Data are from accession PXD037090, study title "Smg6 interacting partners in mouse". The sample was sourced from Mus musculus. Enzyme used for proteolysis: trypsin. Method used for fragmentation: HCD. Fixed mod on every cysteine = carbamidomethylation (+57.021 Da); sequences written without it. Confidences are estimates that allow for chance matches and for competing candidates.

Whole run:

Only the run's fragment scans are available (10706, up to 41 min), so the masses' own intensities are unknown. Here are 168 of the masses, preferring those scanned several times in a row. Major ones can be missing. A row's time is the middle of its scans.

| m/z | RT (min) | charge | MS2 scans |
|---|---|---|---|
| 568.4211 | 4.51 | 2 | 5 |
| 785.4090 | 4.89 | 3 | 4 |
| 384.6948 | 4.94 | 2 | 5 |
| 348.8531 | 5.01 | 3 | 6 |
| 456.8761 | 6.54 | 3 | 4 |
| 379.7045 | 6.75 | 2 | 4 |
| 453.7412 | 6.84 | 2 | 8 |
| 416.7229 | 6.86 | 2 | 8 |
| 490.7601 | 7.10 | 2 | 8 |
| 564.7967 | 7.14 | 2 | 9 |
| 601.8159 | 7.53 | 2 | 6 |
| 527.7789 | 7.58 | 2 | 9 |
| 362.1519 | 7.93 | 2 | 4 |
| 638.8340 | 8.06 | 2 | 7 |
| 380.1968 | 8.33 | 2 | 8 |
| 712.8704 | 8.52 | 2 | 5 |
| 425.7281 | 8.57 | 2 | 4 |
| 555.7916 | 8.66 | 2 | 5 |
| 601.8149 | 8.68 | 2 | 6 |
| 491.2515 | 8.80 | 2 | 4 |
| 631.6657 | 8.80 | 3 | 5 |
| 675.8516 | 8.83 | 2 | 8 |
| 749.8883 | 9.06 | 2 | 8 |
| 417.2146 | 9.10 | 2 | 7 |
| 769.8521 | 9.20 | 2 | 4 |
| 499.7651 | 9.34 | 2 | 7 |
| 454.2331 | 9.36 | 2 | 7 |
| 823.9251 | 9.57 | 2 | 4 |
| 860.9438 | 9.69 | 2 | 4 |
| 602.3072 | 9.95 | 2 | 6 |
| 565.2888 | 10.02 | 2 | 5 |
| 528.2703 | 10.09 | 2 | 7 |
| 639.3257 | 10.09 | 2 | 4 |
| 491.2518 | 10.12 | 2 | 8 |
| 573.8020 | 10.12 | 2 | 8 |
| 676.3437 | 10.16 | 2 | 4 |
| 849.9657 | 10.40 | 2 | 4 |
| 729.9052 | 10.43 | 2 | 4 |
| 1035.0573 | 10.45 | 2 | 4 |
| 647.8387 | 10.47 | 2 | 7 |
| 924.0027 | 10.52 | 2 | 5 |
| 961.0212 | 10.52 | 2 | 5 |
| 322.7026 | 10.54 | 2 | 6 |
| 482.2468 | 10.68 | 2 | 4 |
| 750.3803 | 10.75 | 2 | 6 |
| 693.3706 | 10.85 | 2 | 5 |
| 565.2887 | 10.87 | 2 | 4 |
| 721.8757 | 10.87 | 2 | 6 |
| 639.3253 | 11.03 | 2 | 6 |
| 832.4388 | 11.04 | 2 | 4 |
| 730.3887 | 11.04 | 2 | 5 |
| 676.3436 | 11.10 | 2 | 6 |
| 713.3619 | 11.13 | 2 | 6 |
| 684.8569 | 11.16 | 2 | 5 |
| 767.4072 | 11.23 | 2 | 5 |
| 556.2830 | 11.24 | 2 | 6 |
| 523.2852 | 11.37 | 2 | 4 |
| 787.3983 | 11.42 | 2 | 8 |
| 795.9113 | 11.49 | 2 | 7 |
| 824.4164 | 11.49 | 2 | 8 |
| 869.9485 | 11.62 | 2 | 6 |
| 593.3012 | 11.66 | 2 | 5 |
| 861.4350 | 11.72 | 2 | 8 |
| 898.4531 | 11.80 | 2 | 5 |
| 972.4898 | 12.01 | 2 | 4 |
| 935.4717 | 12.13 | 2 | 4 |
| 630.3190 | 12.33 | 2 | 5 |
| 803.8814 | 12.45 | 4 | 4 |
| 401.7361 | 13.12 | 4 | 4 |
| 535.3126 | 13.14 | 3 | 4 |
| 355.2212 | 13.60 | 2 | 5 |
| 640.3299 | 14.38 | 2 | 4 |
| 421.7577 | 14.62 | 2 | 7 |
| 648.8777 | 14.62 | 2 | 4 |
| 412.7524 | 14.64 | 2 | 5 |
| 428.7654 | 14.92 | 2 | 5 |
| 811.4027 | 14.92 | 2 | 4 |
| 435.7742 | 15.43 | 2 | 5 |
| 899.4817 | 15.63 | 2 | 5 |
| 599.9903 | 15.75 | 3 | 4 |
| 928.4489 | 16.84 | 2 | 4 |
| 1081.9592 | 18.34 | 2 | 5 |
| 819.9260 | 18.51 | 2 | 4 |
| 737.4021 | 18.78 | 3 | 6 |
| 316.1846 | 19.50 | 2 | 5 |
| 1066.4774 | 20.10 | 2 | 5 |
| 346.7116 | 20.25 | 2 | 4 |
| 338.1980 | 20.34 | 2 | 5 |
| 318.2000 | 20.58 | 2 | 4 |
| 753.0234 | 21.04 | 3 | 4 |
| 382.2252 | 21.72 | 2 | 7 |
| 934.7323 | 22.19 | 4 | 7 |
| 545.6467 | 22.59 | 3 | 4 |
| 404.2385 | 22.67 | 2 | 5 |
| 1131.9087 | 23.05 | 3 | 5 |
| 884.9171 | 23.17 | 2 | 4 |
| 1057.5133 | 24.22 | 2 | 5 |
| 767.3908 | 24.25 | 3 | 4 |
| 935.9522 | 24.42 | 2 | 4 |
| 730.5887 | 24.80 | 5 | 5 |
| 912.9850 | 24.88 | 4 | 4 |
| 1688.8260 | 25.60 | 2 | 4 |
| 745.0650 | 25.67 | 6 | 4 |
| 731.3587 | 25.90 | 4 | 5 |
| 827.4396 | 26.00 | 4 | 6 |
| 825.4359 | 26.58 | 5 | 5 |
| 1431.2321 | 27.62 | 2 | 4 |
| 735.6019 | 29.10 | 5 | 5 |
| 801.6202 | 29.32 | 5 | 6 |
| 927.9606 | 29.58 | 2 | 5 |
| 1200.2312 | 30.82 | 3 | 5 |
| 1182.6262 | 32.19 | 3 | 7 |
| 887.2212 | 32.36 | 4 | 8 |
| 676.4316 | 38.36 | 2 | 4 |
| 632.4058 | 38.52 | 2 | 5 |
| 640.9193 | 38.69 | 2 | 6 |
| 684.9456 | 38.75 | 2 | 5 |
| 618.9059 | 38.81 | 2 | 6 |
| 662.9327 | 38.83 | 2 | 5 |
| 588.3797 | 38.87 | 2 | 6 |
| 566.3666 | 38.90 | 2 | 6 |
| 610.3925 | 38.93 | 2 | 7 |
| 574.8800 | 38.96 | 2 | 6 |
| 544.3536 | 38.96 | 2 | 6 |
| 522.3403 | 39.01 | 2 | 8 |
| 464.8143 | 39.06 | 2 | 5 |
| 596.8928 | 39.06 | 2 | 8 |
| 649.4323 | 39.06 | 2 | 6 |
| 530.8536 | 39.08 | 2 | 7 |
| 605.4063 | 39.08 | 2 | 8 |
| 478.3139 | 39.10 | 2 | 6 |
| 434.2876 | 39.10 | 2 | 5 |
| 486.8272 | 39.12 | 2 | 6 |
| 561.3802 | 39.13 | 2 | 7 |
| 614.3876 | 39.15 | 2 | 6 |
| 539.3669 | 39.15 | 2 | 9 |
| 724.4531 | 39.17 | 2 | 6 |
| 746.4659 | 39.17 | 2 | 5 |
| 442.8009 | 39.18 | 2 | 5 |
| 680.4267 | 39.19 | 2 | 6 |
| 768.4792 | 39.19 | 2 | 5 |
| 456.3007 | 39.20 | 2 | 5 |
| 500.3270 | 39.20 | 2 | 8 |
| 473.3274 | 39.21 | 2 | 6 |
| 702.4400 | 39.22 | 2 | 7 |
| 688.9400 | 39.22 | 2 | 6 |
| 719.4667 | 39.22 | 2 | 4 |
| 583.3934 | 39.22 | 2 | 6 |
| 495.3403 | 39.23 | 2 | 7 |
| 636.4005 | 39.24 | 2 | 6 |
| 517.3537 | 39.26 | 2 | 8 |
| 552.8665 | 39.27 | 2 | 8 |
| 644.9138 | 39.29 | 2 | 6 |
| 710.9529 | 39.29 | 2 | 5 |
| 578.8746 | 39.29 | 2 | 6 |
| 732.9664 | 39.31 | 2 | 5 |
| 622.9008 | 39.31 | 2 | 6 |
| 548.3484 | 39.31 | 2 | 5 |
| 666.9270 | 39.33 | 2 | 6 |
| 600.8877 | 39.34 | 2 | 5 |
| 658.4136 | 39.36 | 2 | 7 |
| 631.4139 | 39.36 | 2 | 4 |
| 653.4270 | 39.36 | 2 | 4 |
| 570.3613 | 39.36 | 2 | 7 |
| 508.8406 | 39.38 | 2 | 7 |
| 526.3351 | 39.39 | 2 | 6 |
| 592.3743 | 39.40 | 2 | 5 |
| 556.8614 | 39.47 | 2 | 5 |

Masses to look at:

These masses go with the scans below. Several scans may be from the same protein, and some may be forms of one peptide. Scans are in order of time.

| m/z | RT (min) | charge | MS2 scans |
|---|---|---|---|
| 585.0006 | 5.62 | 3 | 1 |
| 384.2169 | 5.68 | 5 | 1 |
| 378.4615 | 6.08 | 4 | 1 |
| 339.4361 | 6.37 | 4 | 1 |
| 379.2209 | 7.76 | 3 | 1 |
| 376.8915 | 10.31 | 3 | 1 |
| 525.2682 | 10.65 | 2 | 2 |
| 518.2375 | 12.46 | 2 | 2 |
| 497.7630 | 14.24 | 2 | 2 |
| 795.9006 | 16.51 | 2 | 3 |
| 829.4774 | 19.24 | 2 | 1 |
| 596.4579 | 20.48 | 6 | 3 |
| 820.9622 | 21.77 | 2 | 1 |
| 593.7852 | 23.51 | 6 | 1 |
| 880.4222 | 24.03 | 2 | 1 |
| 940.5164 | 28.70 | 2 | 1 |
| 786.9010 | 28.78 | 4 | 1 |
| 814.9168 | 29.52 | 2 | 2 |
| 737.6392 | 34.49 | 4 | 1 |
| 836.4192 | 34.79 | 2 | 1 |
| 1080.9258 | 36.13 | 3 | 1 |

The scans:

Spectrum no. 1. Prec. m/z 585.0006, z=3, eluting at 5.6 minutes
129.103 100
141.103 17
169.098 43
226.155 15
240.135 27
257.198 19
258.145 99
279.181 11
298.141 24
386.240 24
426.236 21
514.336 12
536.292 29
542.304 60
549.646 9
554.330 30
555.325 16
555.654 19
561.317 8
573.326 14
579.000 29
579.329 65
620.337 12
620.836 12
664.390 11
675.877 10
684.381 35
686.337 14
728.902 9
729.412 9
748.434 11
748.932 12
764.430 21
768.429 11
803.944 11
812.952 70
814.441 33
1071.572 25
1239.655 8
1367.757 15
Peaks accounted for: 258.145 [y3+ +PAA], 386.240 [y4+ +K], 514.336 [y5+ +K], 1071.572 [y10+], 536.292 [y10++], 664.390 [y12++ +KK], 728.902 [y13++ +E], 764.430 [y14++ +A], 812.952 [y15++ +P], 542.304 [y15+++], 226.155 [b2+ +KP], 426.236 [b4+ +AE], 554.330 [b5+ +K], 1239.655 [b11+], 620.337 [b11++], 1367.757 [b12+ +K], 684.381 [b12++], 748.434 [b13++ +K], 240.135 [y3-H2O+], 803.944 [y15-H2O++], 279.181 [b3-H2O+], 675.877 [b12-NH3++], 579.000 [parent-H2O+++], 579.329 [parent-NH3+++], 141.103 [internal PA-CO], 169.098 [internal PA], 257.198 [internal KK], 298.141 [internal PAE], 686.337 [internal PTTEEK], 620.836 [b11++ 13C], 748.932 [b13++ 13C]
Peptide matches:
* KPAEKKPTTEEKKPAA | 0.99
Protein: Large ribosomal subunit protein uL4 (Rpl4, Q9D8E6)

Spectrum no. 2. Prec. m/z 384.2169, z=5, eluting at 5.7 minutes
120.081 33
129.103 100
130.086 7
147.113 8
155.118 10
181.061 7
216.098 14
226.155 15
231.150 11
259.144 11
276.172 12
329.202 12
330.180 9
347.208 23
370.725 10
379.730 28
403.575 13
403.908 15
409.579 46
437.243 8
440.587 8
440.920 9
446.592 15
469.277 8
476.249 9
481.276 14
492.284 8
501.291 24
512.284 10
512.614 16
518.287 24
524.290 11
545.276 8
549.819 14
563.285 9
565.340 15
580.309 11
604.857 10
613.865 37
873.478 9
Peaks accounted for: 330.180 [y5++], 501.291 [y8++ +SVR], 565.340 [y9++ +K], 492.284 [y8-H2O++]
Peptide matches:
* EATIMIQKSVRGWLQR as its M+1 isotope | 0.40
Protein: Unconventional myosin-Vb (Myo5b, P21271), if the peptide is right

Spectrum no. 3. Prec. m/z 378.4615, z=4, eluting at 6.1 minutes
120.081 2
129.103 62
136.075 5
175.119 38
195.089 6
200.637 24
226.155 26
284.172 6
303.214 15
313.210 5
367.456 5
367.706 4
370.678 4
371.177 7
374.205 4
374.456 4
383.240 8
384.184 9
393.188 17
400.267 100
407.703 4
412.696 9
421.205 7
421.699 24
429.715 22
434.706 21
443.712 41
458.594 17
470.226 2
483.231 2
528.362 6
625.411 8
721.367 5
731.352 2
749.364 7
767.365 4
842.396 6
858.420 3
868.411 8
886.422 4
Peaks accounted for: 175.119 [y1+ +R], 303.214 [y2+ +K], 400.267 [y3+ +P], 200.637 [y3++], 528.362 [y4+ +K], 625.411 [y5+ +P], 313.210 [y5++], 458.594 [y12+++], 195.089 [b2+ +HG], 393.188 [b7++], 886.422 [b8+ +T], 443.712 [b8++], 383.240 [y3-NH3+], 767.365 [b7-H2O+], 384.184 [b7-H2O++], 868.411 [b8-H2O+], 434.706 [b8-H2O++], 483.231 [b9-H2O++], 858.420 [a8+], 374.205 [parent-NH3++++], 226.155 [internal PK], 120.081 [imm F], 374.456 [parent-NH3++++ 13C]
Peptide matches:
* HGFREGTTPKPKR | 0.99
Protein: Large ribosomal subunit protein eL37 (Rpl37, Q9D823)

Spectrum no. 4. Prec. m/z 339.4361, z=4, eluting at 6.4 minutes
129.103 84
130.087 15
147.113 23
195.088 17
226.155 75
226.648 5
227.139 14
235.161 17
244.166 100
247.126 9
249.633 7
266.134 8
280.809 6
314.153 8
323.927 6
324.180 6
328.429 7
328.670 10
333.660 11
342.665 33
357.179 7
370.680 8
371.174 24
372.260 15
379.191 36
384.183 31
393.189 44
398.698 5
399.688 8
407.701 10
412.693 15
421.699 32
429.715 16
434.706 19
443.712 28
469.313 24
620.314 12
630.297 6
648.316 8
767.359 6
Compared with scan 3, this peptide measures about 156.10 Da lighter. Shared peaks include that scan's b2+, b7++ and b8++. Moved by the same mass, divided by the ion's charge: scan 3's y2+ to 147.113 (y1+ here), y3+ to 244.166 (y2+ here), y4+ to 372.260 (y3+ here), y5+ to 469.313 (y4+ here), y5++ to 235.161 (y4++ here).
Peaks accounted for: 147.113 [y1+ +K], 244.166 [y2+ +P], 372.260 [y3+ +K], 469.313 [y4+ +P], 235.161 [y4++], 195.088 [b2+ +HG], 249.633 [b4++ +FR], 314.153 [b5++ +E], 342.665 [b6++ +G], 393.189 [b7++ +T], 443.712 [b8++ +T], 129.103 [y1-H2O+], 130.087 [y1-NH3+], 226.155 [y2-H2O+], 227.139 [y2-NH3+], 226.648 [y4-NH3++], 333.660 [b6-H2O++], 767.359 [b7-H2O+], 384.183 [b7-H2O++], 434.706 [b8-H2O++], 357.179 [internal GTTP]
Peptide matches:
* HGFREGTTPKPK | 0.99
Protein: Large ribosomal subunit protein eL37 (Rpl37, Q9D823)

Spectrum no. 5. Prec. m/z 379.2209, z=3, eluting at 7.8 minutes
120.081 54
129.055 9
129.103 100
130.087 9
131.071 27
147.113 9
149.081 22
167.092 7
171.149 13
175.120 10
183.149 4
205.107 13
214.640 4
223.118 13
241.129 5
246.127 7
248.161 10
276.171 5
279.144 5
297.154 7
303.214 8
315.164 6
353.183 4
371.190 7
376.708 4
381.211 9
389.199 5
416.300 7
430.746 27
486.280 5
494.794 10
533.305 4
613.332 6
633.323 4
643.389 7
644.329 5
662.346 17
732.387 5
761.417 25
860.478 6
Peaks accounted for: 147.113 [y1+ +K], 248.161 [y2+ +T], 533.305 [y4+ +RE], 662.346 [y5+ +E], 761.417 [y6+ +V], 381.211 [y6++], 860.478 [y7+ +V], 430.746 [y7++], 494.794 [y8++ +K], 276.171 [b2+ +FK], 129.103 [y1-H2O+], 130.087 [y1-NH3+], 486.280 [y8-NH3++], 120.081 [imm F]
Peptide matches:
* FKVVERETK | 0.99
Protein: CCR4-NOT transcription complex subunit 3 (Cnot3, Q8K0V4)

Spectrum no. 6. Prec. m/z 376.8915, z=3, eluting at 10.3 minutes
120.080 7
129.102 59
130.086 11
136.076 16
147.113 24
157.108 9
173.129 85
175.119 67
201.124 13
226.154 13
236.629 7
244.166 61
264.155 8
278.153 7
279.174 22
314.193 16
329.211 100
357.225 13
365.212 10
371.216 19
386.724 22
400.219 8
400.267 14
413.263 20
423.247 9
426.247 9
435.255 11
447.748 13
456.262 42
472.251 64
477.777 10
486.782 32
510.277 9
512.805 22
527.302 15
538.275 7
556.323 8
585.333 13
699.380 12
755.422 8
Peaks accounted for: 175.119 [y1+ +R], 329.211 [y5++], 386.724 [y6++ +D], 201.124 [b2+ +SL], 357.225 [b3+ +R], 472.251 [b4+ +D], 236.629 [b4++], 585.333 [b5+ +L], 699.380 [b6+ +N], 477.777 [b8++ +VR], 157.108 [y1-H2O+], 314.193 [y2-NH3+], 413.263 [y3-NH3+], 527.302 [y4-NH3+], 264.155 [y4-NH3++], 755.422 [y6-NH3+], 456.262 [y7-NH3++], 512.805 [y8-NH3++], 173.129 [a2+], 371.216 [parent-NH3+++]
Peptide matches:
* SLRDLNVRR | 0.99
Protein: Leucine-rich repeat and calponin homology domain-containing protein 4 (Lrch4, Q921G6)

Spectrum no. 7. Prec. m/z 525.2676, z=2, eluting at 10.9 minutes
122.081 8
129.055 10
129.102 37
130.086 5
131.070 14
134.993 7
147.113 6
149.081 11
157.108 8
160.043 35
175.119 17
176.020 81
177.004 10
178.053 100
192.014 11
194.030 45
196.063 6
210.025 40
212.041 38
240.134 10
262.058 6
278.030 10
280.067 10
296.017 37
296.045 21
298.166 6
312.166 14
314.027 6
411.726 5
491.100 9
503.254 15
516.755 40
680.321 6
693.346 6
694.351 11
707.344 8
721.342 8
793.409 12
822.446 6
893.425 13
Peaks accounted for: 175.119 [y1+ +R], 707.344 [y6+], 893.425 [y7+ +W], 721.342 [b5+], 157.108 [y1-H2O+], 312.166 [y3-NH3+], 693.346 [a5+], 516.755 [parent-NH3++]
Peptide matches:
* RWYNTPGR | 0.90
Protein: Predicted gene, 56924 (Gm56924, A0A8V5KY98)

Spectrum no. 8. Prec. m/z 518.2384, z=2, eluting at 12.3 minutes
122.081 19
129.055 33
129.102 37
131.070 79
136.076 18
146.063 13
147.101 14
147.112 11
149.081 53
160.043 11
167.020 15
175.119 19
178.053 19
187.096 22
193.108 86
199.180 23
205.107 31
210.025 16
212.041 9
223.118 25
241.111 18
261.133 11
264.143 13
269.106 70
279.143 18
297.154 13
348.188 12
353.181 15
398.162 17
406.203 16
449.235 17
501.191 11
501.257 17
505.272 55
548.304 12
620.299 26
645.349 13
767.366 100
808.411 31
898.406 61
Peaks accounted for: 175.119 [y1+ +R], 406.203 [y4+ +SSG], 505.272 [y5+ +V], 620.299 [y6+ +D], 767.366 [y7+ +F], 898.406 [y8+ +M], 269.106 [b2+ +HM], 398.162 [b3-H2O+], 241.111 [a2+]
Peptide matches:
* HMFDVSSGR | 0.99
Protein: Spermatogenesis-associated protein 20 (Spata20, Q80YT5)

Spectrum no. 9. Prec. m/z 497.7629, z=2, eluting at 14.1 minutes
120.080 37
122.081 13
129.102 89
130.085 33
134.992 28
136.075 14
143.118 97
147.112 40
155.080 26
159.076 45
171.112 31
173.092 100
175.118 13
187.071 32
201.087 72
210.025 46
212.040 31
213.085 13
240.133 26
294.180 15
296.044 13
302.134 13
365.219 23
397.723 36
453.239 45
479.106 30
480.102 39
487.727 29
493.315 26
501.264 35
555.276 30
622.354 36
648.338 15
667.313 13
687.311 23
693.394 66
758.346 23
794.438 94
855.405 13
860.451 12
Peaks accounted for: -
Peptide matches: no confident match

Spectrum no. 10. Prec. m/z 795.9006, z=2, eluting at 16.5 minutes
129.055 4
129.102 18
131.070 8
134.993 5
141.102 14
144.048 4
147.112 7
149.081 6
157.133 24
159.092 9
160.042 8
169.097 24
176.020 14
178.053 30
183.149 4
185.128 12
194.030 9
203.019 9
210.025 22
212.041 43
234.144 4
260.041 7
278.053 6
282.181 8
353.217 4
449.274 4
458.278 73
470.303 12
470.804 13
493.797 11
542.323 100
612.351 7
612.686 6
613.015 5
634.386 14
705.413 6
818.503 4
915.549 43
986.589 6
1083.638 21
Peaks accounted for: -
Peptide matches: no confident match

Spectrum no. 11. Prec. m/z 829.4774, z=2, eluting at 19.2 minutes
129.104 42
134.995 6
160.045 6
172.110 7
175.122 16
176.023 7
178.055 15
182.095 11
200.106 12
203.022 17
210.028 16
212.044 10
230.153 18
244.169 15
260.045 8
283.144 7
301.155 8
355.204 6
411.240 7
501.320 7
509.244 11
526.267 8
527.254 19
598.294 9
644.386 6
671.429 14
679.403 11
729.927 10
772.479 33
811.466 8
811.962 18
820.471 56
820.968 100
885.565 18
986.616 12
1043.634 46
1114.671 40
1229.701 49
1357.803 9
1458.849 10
Peaks accounted for: 175.122 [y1+ +R], 501.320 [y4+ +NVL], 671.429 [y6+ +GL], 772.479 [y7+ +T], 885.565 [y8+ +I], 986.616 [y9+ +T], 1043.634 [y10+ +G], 1114.671 [y11+ +A], 1229.701 [y12+ +D], 1357.803 [y13+ +K], 679.403 [y13++], 1458.849 [y14+ +T], 729.927 [y14++], 200.106 [b2+ +QA], 301.155 [b3+ +T], 182.095 [b2-H2O+], 283.144 [b3-H2O+], 411.240 [b4-H2O+], 526.267 [b5-H2O+], 527.254 [b5-NH3+], 598.294 [b6-NH3+], 172.110 [a2+], 820.471 [parent-H2O++], 820.968 [parent-NH3++], 230.153 [internal TK]
Peptide matches:
* QATKDAGTITGLNVLR | 0.90
Protein: Heat shock-related 70 kDa protein 2 (Hspa2, P17156)

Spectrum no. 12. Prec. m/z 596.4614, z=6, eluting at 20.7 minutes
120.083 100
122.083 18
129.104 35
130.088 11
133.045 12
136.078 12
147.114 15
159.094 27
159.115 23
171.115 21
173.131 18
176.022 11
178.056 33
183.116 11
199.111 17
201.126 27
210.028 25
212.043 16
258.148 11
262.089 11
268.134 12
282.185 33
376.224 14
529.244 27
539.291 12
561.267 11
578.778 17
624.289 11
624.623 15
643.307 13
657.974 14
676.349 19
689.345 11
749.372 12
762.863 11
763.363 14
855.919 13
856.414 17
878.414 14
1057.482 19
Peaks accounted for: 147.114 [y1+ +K], 376.224 [y3+ +TQ], 539.291 [y4+ +Y], 676.349 [y5+ +H], 689.345 [y11++], 762.863 [y12++ +M(ox)], 855.919 [y14++ +SV], 624.289 [y15+++ +C], 657.974 [y16+++ +T], 201.126 [b2+ +LS], 129.104 [y1-H2O+], 130.088 [y1-NH3+], 258.148 [y2-NH3+], 183.116 [b2-H2O+], 282.185 [b3-H2O+], 173.131 [a2+], 171.115 [internal PT-CO], 199.111 [internal PT], 262.089 [internal TC], 120.083 [imm F], 133.045 [imm C(cam)], 136.078 [imm Y], 159.094 [imm W], 624.623 [y15+++ 13C], 763.363 [y12++ 13C], 856.414 [y14++ 13C]
Peptide matches:
* LSVPTSEWQRGDVFTCSVM(ox)HEALHNHYTQK | 0.90

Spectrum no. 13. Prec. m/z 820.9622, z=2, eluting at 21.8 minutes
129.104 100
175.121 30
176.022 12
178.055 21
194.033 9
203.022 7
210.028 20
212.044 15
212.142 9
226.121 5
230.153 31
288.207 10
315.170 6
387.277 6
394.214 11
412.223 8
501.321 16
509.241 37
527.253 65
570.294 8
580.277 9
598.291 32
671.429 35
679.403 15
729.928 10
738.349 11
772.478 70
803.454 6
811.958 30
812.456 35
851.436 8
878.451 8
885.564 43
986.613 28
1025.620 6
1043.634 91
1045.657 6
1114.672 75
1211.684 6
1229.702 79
Relative to scan 11, this peptide measures about 17.03 Da lighter. Recurring here: that scan's y7+, y8+, y9+, y10+, y11+, y12+, y13++ and y14++.
Peaks accounted for: 175.121 [y1+ +R], 288.207 [y2+ +L], 387.277 [y3+ +V], 501.321 [y4+ +N], 671.429 [y6+ +GL], 772.478 [y7+ +T], 885.564 [y8+ +I], 986.613 [y9+ +T], 1043.634 [y10+ +G], 1114.672 [y11+ +A], 1229.702 [y12+ +D], 679.403 [y13++ +K], 729.928 [y14++ +T], 412.223 [b4+], 527.253 [b5+ +D], 598.291 [b6+ +A], 1025.620 [y10-H2O+], 1211.684 [y12-H2O+], 394.214 [b4-H2O+], 509.241 [b5-H2O+], 580.277 [b6-H2O+], 738.349 [b8-H2O+], 851.436 [b9-H2O+], 570.294 [a6+], 811.958 [parent-H2O++], 812.456 [parent-NH3++], 212.142 [internal TK-H2O], 230.153 [internal TK], 315.170 [internal KDA]
Peptide matches:
* (pyro)-QATKDAGTITGLNVLR | 0.90
Protein: Heat shock-related 70 kDa protein 2 (Hspa2, P17156)

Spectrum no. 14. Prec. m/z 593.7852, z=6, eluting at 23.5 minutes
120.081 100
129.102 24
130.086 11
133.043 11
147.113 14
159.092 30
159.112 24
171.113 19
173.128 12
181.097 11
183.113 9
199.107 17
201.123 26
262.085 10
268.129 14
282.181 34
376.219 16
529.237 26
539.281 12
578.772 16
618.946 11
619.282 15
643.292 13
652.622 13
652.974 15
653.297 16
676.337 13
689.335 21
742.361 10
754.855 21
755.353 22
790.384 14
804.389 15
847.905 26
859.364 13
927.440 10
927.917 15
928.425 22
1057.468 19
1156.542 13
Relative to scan 12, this peptide measures about 16.06 Da lighter. Shared peaks include scan 12's b2+, y1+, y3+, y4+, y5+ and y11++. Moved by the same mass, divided by the ion's charge: scan 12's y14++ to 847.905, y15+++ to 618.946.
Peaks accounted for: 147.113 [y1+ +K], 376.219 [y3+ +TQ], 539.281 [y4+ +Y], 676.337 [y5+ +H], 790.384 [y6+ +N], 927.440 [y7+ +H], 689.335 [y11++], 754.855 [y12++ +M], 804.389 [y13++ +V], 847.905 [y14++ +S], 927.917 [y15++ +C], 618.946 [y15+++], 201.123 [b2+ +LS], 129.102 [y1-H2O+], 130.086 [y1-NH3+], 183.113 [b2-H2O+], 282.181 [b3-H2O+], 173.128 [a2+], 171.113 [internal PT-CO], 181.097 [internal PT-H2O], 199.107 [internal PT], 262.085 [internal TC], 120.081 [imm F], 133.043 [imm C(cam)], 159.092 [imm W], 619.282 [y15+++ 13C], 755.353 [y12++ 13C], 928.425 [y15++ 13C]
Peptide matches:
* LSVPTSEWQRGDVFTCSVMHEALHNHYTQK | 0.90

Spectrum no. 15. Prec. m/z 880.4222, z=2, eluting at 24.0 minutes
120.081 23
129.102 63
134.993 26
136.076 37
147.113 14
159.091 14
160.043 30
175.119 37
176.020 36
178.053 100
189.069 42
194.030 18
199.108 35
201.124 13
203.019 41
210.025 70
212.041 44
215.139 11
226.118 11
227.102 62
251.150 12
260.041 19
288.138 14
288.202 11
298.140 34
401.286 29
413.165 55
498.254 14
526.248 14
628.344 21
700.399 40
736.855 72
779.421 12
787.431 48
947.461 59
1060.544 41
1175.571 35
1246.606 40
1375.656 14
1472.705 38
Peaks accounted for: 175.119 [y1+ +R], 288.202 [y2+ +L], 401.286 [y3+ +L], 700.399 [y6+ +PSD], 787.431 [y7+ +S], 947.461 [y8+ +C], 1060.544 [y9+ +L], 1175.571 [y10+ +D], 1246.606 [y11+ +A], 1375.656 [y12+ +E], 1472.705 [y13+ +P], 736.855 [y13++], 189.069 [b2+ +MG], 288.138 [b3+ +V], 298.140 [internal PEA], 413.165 [internal PEAD], 526.248 [internal PEADL]
Peptide matches:
* MGVPEADLCSPSDLLR | 0.99
Protein: Leucine-rich repeat and calponin homology domain-containing protein 4 (Lrch4, Q921G6)

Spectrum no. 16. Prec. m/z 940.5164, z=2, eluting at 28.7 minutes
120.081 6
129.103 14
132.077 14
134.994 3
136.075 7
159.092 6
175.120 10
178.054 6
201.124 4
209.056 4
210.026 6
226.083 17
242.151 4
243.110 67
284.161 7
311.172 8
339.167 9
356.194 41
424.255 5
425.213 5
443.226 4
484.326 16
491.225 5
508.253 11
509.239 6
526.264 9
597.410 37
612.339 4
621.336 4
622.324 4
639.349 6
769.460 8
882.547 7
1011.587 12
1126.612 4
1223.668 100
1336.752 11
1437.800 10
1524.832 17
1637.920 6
Peaks accounted for: 175.120 [y1+ +R], 484.326 [y4+ +PLV], 597.410 [y5+ +L], 769.460 [y7+ +GD], 882.547 [y8+ +L], 1011.587 [y9+ +E], 1126.612 [y10+ +D], 1223.668 [y11+ +P], 612.339 [y11++], 1336.752 [y12+ +L], 1437.800 [y13+ +T], 1524.832 [y14+ +S], 1637.920 [y15+ +L], 243.110 [b2+ +NQ], 356.194 [b3+ +L], 443.226 [b4+ +S], 226.083 [b2-NH3+], 339.167 [b3-NH3+], 425.213 [b4-H2O+], 526.264 [b5-H2O+], 639.349 [b6-H2O+], 201.124 [internal LS], 242.151 [internal QL]
Peptide matches:
* NQLSTLPDELGDLPLVR | 0.99
Protein: Leucine-rich repeat and calponin homology domain-containing protein 4 (Lrch4, Q921G6)

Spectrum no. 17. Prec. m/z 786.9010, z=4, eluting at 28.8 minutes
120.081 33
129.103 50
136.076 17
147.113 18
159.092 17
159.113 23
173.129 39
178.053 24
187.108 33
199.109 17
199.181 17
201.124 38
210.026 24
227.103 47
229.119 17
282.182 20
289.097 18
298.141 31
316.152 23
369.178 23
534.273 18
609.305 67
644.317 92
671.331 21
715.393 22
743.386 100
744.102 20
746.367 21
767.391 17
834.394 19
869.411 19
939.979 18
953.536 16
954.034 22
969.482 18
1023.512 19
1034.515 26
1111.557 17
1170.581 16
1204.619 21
Peaks accounted for: 147.113 [y1+ +K], 534.273 [y4+ +NCL], 671.331 [y5+ +H], 834.394 [y6+ +Y], 1034.515 [y8+ +SL], 1204.619 [y10+ +GL], 767.391 [y13++ +SLE], 644.317 [b5+], 743.386 [b6+ +V], 969.482 [b8+ +PE], 1111.557 [b10+ +AA], 129.103 [y1-H2O+], 715.393 [a6+], 298.141 [internal PEA], 369.178 [internal PEAA], 120.081 [imm F], 136.076 [imm Y]
Peptide matches:
* NRFPEVPEAACQLVSLEGLSLYHNCLK | 0.90
Protein: Leucine-rich repeat and calponin homology domain-containing protein 4 (Lrch4, Q921G6)

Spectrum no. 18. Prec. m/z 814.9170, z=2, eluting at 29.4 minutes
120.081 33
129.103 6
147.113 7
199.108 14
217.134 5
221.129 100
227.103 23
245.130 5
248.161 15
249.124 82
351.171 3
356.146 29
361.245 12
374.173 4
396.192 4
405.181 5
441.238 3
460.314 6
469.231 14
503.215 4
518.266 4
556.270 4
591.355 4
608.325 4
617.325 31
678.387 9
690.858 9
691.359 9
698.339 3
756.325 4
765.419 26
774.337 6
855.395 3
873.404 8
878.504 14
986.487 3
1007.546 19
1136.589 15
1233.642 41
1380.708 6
Peaks accounted for: 147.113 [y1+ +K], 248.161 [y2+ +T], 361.245 [y3+ +L], 460.314 [y4+ +V], 591.355 [y5+ +M], 678.387 [y6+ +S], 765.419 [y7+ +S], 878.504 [y8+ +I], 1007.546 [y9+ +E], 1136.589 [y10+ +E], 1233.642 [y11+ +P], 617.325 [y11++], 1380.708 [y12+ +F], 690.858 [y12++], 249.124 [b2+ +TF], 396.192 [b3+ +F], 129.103 [y1-H2O+], 608.325 [y11-H2O++], 221.129 [a2+], 199.108 [internal PE-CO], 217.134 [internal FP-CO], 227.103 [internal PE], 245.130 [internal FP], 356.146 [internal PEE], 374.173 [internal FPE], 405.181 [internal SSMV], 469.231 [internal PEEI], 503.215 [internal FPEE], 120.081 [imm F], 691.359 [y12++ 13C]
Peptide matches:
* TFFPEEISSMVLTK | 0.99
Protein: Heat shock-related 70 kDa protein 2 (Hspa2, P17156)

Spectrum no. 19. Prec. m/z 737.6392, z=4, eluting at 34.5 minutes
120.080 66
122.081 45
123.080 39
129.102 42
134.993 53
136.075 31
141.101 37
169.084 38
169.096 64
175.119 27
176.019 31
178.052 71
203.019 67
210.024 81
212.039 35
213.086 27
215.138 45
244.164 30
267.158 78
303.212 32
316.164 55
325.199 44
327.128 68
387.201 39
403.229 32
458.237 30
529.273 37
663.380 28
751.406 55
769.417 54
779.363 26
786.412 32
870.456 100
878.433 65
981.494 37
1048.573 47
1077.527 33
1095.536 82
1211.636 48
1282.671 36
Peaks accounted for: 175.119 [y1+ +R], 303.212 [y2+ +K], 1048.573 [y8+], 1211.636 [y9+ +Y], 1282.671 [y10+ +A], 786.412 [y13++ +FAA], 870.456 [y15++ +PA], 769.417 [b6+], 981.494 [b8+ +PD], 1095.536 [b9+ +N], 751.406 [b6-H2O+], 1077.527 [b9-H2O+], 215.138 [a2+], 316.164 [internal PAF], 327.128 [internal PDN], 387.201 [internal PAFA], 458.237 [internal PAFAA], 529.273 [internal PAFAAA], 120.080 [imm F], 136.075 [imm Y]
Peptide matches:
* EILREQPDNIPAFAAAYFENLLEKR | 0.90
Protein: Sperm surface protein Sp17 (Spa17, Q62252)

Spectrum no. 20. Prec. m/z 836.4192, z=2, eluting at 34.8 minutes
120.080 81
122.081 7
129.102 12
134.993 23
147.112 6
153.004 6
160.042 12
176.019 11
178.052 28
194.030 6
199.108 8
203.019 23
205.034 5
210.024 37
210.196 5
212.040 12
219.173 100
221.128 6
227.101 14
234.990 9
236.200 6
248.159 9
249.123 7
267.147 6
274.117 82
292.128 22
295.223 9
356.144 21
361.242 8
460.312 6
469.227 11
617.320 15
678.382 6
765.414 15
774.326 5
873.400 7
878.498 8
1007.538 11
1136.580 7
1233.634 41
Against scan 18, the neutral mass is about 43.00 Da heavier. The peaks in common include that scan's y4+, y6+, y7+, y8+, y9+, y10+, y11+ and y11++. Shifted by that mass: that scan's b2+ to 292.128.
Peaks accounted for: 147.112 [y1+ +K], 248.159 [y2+ +T], 361.242 [y3+ +L], 460.312 [y4+ +V], 678.382 [y6+ +SM], 765.414 [y7+ +S], 878.498 [y8+ +I], 1007.538 [y9+ +E], 1136.580 [y10+ +E], 1233.634 [y11+ +P], 617.320 [y11++], 292.128 [b2+ +(carb)-TF], 129.102 [y1-H2O+], 274.117 [b2-H2O+], 199.108 [internal PE-CO], 227.101 [internal PE], 356.144 [internal PEE], 469.227 [internal PEEI], 120.080 [imm F]
Peptide matches:
* (carb)-TFFPEEISSMVLTK | 0.85
Protein: Heat shock-related 70 kDa protein 2 (Hspa2, P17156)

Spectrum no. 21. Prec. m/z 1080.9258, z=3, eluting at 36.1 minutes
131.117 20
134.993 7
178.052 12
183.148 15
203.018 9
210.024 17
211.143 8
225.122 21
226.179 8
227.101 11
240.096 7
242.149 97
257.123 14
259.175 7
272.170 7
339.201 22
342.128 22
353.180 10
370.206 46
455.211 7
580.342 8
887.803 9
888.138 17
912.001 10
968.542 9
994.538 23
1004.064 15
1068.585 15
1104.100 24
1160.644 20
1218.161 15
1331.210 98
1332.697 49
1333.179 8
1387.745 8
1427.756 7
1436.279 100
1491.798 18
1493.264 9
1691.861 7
Peaks accounted for: 272.170 [y2+ +PR], 912.001 [y16++], 968.542 [y17++ +L], 1004.064 [y18++ +A], 1068.585 [y19++ +E], 1104.100 [y20++ +A], 1160.644 [y21++ +L], 1218.161 [y22++ +D], 1331.210 [y24++ +PE], 1387.745 [y25++ +L], 1436.279 [y26++ +P], 242.149 [b2+ +LQ], 370.206 [b3+ +Q], 580.342 [b5+ +PL], 1427.756 [y26-NH3++], 1491.798 [y27-NH3++], 225.122 [b2-NH3+], 353.180 [b3-NH3+], 183.148 [internal PL-CO], 211.143 [internal PL], 227.101 [internal PE], 257.123 [internal QQ], 339.201 [internal QPL], 342.128 [internal PED], 455.211 [internal LPED]
Peptide matches:
* LQQPLPEDLAEALANGVLLCQLANQLRPR | 0.90
Protein: Leucine-rich repeat and calponin homology domain-containing protein 4 (Lrch4, Q921G6)

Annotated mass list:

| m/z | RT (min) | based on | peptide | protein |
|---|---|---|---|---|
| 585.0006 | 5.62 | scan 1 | KPAEKKPTTEEKKPAA | Rpl4 |
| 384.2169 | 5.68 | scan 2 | EATIMIQKSVRGWLQR as its M+1 isotope (only a guess) | Myo5b, if the peptide is right |
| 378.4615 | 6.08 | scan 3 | HGFREGTTPKPKR | Rpl37 |
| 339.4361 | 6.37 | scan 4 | HGFREGTTPKPK | Rpl37 |
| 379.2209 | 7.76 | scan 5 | FKVVERETK | Cnot3 |
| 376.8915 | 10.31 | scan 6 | SLRDLNVRR | Lrch4 |
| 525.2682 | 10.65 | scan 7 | RWYNTPGR | Predicted gene, 56924 (A0A8V5KY98) |
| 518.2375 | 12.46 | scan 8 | HMFDVSSGR | Spata20 |
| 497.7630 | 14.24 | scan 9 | unknown | - |
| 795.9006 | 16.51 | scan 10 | unknown | - |
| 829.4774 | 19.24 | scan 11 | QATKDAGTITGLNVLR | Hspa2 |
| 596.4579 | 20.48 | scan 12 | LSVPTSEWQRGDVFTCSVM(ox)HEALHNHYTQK | - |
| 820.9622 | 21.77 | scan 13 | (pyro)-QATKDAGTITGLNVLR | Hspa2 |
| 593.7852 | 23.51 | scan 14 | LSVPTSEWQRGDVFTCSVMHEALHNHYTQK | - |
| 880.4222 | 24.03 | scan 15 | MGVPEADLCSPSDLLR | Lrch4 |
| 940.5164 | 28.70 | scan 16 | NQLSTLPDELGDLPLVR | Lrch4 |
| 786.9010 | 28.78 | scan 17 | NRFPEVPEAACQLVSLEGLSLYHNCLK | Lrch4 |
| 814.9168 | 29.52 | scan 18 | TFFPEEISSMVLTK | Hspa2 |
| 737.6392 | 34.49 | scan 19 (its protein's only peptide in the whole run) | EILREQPDNIPAFAAAYFENLLEKR | Spa17 (rests on one peptide) |
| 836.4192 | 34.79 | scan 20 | (carb)-TFFPEEISSMVLTK | Hspa2 |
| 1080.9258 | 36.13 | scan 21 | LQQPLPEDLAEALANGVLLCQLANQLRPR | Lrch4 |

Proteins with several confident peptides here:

- Scans 3 and 4: 2 peptides of Large ribosomal subunit protein eL37 (Rpl37, Q9D823). These scans cover residues 76-88 of its 97 residues.
- Scans 6, 15, 16, 17 and 21: 5 peptides of Leucine-rich repeat and calponin homology domain-containing protein 4 (Lrch4, Q921G6). These scans cover residues 78-104, 183-208, 549-577 and 611-626 of its 680 residues.
- Scans 11, 13, 18 and 20: 2 peptides of Heat shock-related 70 kDa protein 2 (Hspa2, P17156). These scans cover residues 114-127 and 157-172 of its 633 residues.